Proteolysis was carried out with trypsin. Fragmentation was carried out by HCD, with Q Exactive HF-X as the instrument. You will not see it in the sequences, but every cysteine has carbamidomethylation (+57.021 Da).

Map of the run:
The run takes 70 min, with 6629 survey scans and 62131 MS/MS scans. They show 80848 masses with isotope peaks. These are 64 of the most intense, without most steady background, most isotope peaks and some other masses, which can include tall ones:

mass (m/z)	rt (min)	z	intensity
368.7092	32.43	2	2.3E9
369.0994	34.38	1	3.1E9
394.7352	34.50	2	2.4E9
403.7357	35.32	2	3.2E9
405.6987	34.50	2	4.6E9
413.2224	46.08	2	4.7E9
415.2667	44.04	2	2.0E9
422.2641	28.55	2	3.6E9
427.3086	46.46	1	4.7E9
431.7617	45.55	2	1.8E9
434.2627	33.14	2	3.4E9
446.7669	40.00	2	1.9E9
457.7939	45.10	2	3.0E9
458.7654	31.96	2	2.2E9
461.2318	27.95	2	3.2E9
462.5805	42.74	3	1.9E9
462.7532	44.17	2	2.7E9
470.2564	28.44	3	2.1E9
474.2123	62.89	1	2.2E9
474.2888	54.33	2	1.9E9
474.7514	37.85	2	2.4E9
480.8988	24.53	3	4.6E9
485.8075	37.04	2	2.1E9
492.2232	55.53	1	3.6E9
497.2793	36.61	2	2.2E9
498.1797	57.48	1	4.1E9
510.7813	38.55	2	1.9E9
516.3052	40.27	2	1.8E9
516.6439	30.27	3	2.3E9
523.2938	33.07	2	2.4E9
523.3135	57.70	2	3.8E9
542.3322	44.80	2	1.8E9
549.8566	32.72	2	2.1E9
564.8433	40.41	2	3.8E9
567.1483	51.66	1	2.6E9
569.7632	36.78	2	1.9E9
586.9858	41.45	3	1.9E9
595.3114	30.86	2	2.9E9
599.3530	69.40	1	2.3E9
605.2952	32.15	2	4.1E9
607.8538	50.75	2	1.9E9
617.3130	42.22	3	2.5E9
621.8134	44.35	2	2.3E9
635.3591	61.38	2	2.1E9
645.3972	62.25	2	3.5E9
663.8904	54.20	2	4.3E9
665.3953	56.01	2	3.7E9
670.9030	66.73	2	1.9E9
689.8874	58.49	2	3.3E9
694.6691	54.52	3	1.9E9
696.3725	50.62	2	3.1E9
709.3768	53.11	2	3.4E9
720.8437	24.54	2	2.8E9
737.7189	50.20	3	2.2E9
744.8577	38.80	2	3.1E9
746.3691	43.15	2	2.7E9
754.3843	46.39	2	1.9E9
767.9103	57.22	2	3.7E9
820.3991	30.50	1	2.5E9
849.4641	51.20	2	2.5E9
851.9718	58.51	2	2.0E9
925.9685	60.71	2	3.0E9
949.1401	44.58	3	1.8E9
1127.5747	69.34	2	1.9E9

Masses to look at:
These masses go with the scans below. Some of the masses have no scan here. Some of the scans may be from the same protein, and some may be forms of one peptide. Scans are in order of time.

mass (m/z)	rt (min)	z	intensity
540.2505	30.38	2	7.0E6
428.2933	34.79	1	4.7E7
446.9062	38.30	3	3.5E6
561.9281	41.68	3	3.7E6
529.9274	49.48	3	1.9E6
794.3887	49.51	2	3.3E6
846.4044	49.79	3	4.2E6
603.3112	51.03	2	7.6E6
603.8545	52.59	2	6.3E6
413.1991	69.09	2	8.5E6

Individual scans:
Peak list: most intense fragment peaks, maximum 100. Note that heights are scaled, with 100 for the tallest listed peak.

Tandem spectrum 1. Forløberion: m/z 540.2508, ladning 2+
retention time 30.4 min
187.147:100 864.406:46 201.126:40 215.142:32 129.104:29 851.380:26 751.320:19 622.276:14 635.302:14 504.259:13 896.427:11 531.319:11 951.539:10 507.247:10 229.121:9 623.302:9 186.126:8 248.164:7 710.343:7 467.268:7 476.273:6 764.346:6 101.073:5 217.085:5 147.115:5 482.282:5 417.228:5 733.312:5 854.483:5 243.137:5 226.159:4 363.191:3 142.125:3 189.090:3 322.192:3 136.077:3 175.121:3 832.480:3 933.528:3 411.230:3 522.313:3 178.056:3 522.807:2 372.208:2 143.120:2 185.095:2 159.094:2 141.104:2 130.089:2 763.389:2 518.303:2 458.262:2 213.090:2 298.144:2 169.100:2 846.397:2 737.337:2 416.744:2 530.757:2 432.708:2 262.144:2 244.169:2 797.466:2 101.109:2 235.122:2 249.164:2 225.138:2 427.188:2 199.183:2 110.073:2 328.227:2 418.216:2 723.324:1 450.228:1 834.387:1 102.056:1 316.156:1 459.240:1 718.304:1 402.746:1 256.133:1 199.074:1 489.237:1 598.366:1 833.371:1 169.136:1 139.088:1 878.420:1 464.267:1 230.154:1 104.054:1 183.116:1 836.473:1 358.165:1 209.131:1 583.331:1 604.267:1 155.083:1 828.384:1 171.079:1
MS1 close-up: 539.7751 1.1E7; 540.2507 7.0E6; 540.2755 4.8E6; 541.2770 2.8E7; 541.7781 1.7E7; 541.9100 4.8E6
Putative peptide: DISEMSGGQR
Match confidence: 0.99
Peaks accounted for: 175.121 -> y1, 417.228 -> y4, 504.259 -> y5, 635.302 -> y6, 764.346 -> y7, 851.380 -> y8, 229.121 -> b2, 316.156 -> b3, 833.371 -> y8-H2O, 298.144 -> b3-H2O, 427.188 -> b4-H2O, 201.126 -> a2, 101.073 -> Q immonium, 102.056 -> E immonium, 104.054 -> M immonium
Likely co-fragmented peptide: TIIEDGSTDK [z=2] - 147.115 -> y1, 215.142 -> b2, 262.144 -> y2, 328.227 -> b3, 363.191 -> y3, 450.228 -> y4, 507.247 -> y5, 622.276 -> y6, 751.320 -> y7, 864.406 -> y8

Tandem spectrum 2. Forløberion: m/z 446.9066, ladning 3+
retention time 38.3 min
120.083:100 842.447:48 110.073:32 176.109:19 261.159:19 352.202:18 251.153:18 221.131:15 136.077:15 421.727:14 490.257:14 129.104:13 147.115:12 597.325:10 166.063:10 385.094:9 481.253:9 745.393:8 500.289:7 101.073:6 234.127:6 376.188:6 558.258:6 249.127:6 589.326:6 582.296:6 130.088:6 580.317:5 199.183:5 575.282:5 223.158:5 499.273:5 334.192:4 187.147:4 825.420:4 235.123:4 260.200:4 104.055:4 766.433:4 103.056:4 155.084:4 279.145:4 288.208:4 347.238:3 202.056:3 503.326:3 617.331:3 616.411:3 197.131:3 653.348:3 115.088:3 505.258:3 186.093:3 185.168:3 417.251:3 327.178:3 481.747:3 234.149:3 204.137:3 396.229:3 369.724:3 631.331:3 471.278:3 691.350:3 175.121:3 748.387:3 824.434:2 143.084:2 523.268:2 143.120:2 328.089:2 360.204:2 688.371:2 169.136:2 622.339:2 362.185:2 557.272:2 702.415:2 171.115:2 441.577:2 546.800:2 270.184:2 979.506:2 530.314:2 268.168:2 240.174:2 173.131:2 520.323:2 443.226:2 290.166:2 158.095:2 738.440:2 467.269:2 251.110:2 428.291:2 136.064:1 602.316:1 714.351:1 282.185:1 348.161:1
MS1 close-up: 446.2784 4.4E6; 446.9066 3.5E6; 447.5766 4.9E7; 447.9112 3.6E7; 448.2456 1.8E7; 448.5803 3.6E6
Putative peptide: LRTEMQYELR
Match confidence: 0.90
Peaks accounted for: 175.121 -> y1, 288.208 -> y2, 417.251 -> y3, 580.317 -> y4, 500.289 -> b4, 631.331 -> b5, 158.095 -> y1-NH3, 691.350 -> y5-NH3, 101.073 -> Q immonium, 104.055 -> M immonium, 136.077 -> Y immonium
Likely co-fragmented peptide: FTIHPGIQADGGK [z=3] - 147.115 -> y1, 204.137 -> y2, 249.127 -> b2, 261.159 -> y3, 376.188 -> y4, 499.273 -> b4, 575.282 -> y6, 653.348 -> b6, 688.371 -> y7, 745.393 -> y8, 766.433 -> b7, 842.447 -> y9, 979.506 -> y10

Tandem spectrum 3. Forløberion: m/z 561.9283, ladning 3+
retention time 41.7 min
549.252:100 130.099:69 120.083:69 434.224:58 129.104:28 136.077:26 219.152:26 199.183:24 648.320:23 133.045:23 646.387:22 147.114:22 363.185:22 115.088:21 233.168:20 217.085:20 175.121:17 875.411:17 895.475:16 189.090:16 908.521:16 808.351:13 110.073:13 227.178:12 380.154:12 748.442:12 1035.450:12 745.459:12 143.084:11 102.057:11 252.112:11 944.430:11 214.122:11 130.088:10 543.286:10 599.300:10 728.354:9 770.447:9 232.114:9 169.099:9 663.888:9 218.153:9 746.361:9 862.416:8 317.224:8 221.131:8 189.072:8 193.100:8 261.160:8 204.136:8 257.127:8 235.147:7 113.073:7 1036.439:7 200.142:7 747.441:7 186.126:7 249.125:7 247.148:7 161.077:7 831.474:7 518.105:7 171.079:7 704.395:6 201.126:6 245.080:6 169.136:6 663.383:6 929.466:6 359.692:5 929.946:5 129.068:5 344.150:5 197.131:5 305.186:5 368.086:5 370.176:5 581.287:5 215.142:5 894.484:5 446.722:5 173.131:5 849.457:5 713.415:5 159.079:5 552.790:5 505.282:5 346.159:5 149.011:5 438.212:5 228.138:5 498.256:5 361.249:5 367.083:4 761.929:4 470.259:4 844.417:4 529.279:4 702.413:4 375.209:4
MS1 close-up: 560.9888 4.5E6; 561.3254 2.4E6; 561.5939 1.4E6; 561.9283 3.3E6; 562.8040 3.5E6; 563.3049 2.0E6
Putative peptide: FVNHTFECVDAGMR via the M+1 peak
Match confidence: 0.99
Peaks accounted for: 175.121 -> y1, 363.185 -> y3, 434.224 -> y4, 549.252 -> y5, 648.320 -> y6, 808.351 -> y7, 247.148 -> b2, 498.256 -> b4, 599.300 -> b5, 746.361 -> b6, 875.411 -> b7, 438.212 -> b7++, 1035.450 -> b8, 346.159 -> y3-NH3, 581.287 -> b5-H2O, 728.354 -> b6-H2O, 219.152 -> a2, 470.259 -> a4, 102.057 -> E immonium, 110.073 -> H immonium, 120.083 -> F immonium, 133.045 -> C(cam) immonium

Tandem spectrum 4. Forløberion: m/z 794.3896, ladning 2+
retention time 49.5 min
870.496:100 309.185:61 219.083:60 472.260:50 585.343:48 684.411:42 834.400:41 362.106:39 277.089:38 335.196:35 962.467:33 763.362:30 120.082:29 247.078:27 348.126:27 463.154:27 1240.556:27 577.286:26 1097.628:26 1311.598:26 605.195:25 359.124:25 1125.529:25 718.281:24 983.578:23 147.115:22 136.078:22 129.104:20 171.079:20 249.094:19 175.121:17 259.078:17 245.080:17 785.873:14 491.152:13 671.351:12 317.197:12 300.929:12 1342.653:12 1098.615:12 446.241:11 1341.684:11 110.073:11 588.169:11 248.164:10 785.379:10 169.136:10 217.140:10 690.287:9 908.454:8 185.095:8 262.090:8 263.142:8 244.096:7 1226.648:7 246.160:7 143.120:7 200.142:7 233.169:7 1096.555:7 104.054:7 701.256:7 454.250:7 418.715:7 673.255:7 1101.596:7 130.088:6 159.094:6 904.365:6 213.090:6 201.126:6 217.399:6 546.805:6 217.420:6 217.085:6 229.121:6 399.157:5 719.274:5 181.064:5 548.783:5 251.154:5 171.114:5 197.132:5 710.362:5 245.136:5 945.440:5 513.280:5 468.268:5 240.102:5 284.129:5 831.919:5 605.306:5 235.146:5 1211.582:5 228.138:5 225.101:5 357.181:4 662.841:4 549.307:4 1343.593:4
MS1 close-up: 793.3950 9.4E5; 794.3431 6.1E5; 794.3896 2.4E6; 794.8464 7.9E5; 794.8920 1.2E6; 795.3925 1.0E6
Putative peptide: DMDENIWVIHSTK
Match confidence: 0.99
Peaks accounted for: 147.115 -> y1, 248.164 -> y2, 335.196 -> y3, 472.260 -> y4, 585.343 -> y5, 684.411 -> y6, 870.496 -> y7, 983.578 -> y8, 1097.628 -> y9, 1341.684 -> y11, 671.351 -> y11++, 247.078 -> b2, 362.106 -> b3, 491.152 -> b4, 605.195 -> b5, 718.281 -> b6, 904.365 -> b7, 129.104 -> y1-H2O, 130.088 -> y1-NH3, 454.250 -> y4-H2O, 662.841 -> y11-NH3++, 588.169 -> b5-NH3, 701.256 -> b6-NH3, 219.083 -> a2, 463.154 -> a4, 690.287 -> a6, 785.379 -> p-H2O++, 785.873 -> p-NH3++, 200.142 -> int. NI-CO, 217.085 -> int. DE-CO, 225.101 -> int. HS, 228.138 -> int. NI, 244.096 -> int. EN, 245.080 -> int. DE, 251.154 -> int. IH, 357.181 -> int. ENI, 359.124 -> int. DEN, 104.054 -> M immonium, 110.073 -> H immonium, 159.094 -> W immonium

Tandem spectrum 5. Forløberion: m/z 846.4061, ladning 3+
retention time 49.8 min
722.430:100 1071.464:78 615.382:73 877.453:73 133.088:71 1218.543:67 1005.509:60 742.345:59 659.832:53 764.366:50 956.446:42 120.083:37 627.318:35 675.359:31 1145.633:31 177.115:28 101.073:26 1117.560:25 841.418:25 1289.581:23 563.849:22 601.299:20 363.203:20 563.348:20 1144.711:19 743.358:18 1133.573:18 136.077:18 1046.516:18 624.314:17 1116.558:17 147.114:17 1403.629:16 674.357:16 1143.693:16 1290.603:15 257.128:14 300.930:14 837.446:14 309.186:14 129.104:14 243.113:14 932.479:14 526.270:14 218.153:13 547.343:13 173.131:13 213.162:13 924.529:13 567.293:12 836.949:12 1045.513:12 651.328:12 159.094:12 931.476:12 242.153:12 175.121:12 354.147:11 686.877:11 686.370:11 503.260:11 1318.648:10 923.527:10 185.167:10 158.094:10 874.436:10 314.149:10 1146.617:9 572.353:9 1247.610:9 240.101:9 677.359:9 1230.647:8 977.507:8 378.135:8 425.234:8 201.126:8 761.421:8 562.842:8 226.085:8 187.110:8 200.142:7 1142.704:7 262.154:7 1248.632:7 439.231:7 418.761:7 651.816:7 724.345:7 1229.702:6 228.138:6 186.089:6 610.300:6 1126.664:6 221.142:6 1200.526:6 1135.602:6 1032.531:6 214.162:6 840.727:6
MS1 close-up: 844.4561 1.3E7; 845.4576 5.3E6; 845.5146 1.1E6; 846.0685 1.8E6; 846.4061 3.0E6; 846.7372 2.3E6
Putative peptide: no peptide assigned

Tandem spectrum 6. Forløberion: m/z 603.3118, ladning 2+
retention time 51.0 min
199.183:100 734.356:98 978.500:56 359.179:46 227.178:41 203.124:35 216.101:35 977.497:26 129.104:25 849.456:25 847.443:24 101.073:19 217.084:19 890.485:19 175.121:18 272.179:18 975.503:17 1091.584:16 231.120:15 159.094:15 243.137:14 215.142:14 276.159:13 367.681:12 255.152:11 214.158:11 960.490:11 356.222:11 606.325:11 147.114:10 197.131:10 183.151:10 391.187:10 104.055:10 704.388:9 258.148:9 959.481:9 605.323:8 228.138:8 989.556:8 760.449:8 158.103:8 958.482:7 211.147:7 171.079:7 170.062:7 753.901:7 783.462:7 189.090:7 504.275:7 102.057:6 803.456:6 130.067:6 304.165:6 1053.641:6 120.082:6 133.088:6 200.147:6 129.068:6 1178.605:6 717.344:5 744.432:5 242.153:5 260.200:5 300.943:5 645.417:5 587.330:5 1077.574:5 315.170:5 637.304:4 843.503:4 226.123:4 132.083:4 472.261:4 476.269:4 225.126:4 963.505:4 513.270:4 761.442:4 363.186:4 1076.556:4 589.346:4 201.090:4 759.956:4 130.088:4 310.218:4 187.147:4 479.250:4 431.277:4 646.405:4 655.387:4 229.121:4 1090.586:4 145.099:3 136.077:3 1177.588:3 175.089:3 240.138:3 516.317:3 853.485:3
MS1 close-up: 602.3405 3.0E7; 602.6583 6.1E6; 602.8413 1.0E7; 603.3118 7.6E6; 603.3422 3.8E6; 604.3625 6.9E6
Putative peptide: MVQLPGFEER
Match confidence: 0.99
Peaks accounted for: 175.121 -> y1, 304.165 -> y2, 637.304 -> y5, 734.356 -> y6, 367.681 -> y6++, 847.443 -> y7, 975.503 -> y8, 231.120 -> b2, 359.179 -> b3, 472.261 -> b4, 958.482 -> y8-NH3, 479.250 -> y8-H2O++, 203.124 -> a2, 101.073 -> Q immonium, 102.057 -> E immonium, 104.055 -> M immonium, 120.082 -> F immonium, 959.481 -> y8-NH3 M+1
Likely co-fragmented peptide: LLELETLDEK [z=2] - 147.114 -> y1, 227.178 -> b2, 276.159 -> y2, 356.222 -> b3, 391.187 -> y3, 504.275 -> y4, 605.323 -> y5

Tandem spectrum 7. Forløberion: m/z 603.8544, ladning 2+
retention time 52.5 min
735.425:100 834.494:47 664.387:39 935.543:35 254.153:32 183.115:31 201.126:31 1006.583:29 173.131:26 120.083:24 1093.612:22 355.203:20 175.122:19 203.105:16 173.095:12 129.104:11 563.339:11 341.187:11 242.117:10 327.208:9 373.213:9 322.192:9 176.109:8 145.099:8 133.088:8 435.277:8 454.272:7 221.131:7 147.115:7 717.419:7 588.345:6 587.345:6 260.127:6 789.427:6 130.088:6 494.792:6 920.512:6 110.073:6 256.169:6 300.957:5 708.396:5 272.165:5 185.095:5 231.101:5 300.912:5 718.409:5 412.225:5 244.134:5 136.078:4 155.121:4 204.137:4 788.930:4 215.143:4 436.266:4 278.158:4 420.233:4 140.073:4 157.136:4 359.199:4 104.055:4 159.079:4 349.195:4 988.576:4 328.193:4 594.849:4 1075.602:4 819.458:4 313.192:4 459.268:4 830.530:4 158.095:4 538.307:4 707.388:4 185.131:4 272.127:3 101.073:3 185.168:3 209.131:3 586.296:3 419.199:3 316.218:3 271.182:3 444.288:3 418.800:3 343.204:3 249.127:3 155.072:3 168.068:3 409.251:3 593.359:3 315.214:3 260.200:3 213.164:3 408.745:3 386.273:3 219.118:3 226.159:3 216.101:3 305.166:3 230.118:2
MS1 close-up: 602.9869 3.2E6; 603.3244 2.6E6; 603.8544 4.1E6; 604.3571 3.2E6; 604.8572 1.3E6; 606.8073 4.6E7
Putative peptide: LSATVATQLFR
Match confidence: 0.99
Peaks accounted for: 175.122 -> y1, 322.192 -> y2, 435.277 -> y3, 563.339 -> y4, 664.387 -> y5, 735.425 -> y6, 834.494 -> y7, 935.543 -> y8, 1006.583 -> y9, 1093.612 -> y10, 201.126 -> b2, 272.165 -> b3, 373.213 -> b4, 158.095 -> y1-NH3, 305.166 -> y2-NH3, 717.419 -> y6-H2O, 408.745 -> y7-H2O++, 459.268 -> y8-H2O++, 988.576 -> y9-H2O, 494.792 -> y9-H2O++, 1075.602 -> y10-H2O, 538.307 -> y10-H2O++, 183.115 -> b2-H2O, 254.153 -> b3-H2O, 355.203 -> b4-H2O, 454.272 -> b5-H2O, 173.131 -> a2, 594.849 -> p-H2O++, 145.099 -> int. AT-CO, 159.079 -> int. SA, 173.095 -> int. AT, 230.118 -> int. TQ, 242.117 -> int. SAT-H2O, 260.127 -> int. SAT, 343.204 -> int. TQL, 359.199 -> int. SATV, 101.073 -> Q immonium, 120.083 -> F immonium

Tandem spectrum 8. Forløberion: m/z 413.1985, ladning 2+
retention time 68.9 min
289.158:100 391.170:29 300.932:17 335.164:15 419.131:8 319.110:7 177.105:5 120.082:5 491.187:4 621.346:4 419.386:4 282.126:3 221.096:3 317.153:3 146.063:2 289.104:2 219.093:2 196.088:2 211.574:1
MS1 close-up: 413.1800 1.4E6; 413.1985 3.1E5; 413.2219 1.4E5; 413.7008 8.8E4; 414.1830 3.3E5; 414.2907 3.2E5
Putative peptide: unassigned

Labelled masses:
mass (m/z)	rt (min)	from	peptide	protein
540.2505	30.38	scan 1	DISEMSGGQR	potA
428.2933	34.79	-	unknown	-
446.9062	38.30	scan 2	LRTEMQYELR	potA
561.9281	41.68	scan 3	FVNHTFECVDAGMR via the M+1 peak	potA
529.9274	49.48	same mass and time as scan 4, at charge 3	DMDENIWVIHSTK	potA
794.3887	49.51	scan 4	DMDENIWVIHSTK	potA
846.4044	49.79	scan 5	unknown	-
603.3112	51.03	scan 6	MVQLPGFEER	potA
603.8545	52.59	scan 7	LSATVATQLFR	potA
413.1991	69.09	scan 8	unknown	-

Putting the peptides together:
- Scans 1, 2, 3, 4, 6 and 7: 6 peptides of Spermidine/putrescine import ATP-binding protein PotA (potA, A0AAW9JMG4). These scans cover residues 124-143, 172-181, 256-269, 293-303 and 313-325 of its 364 residues.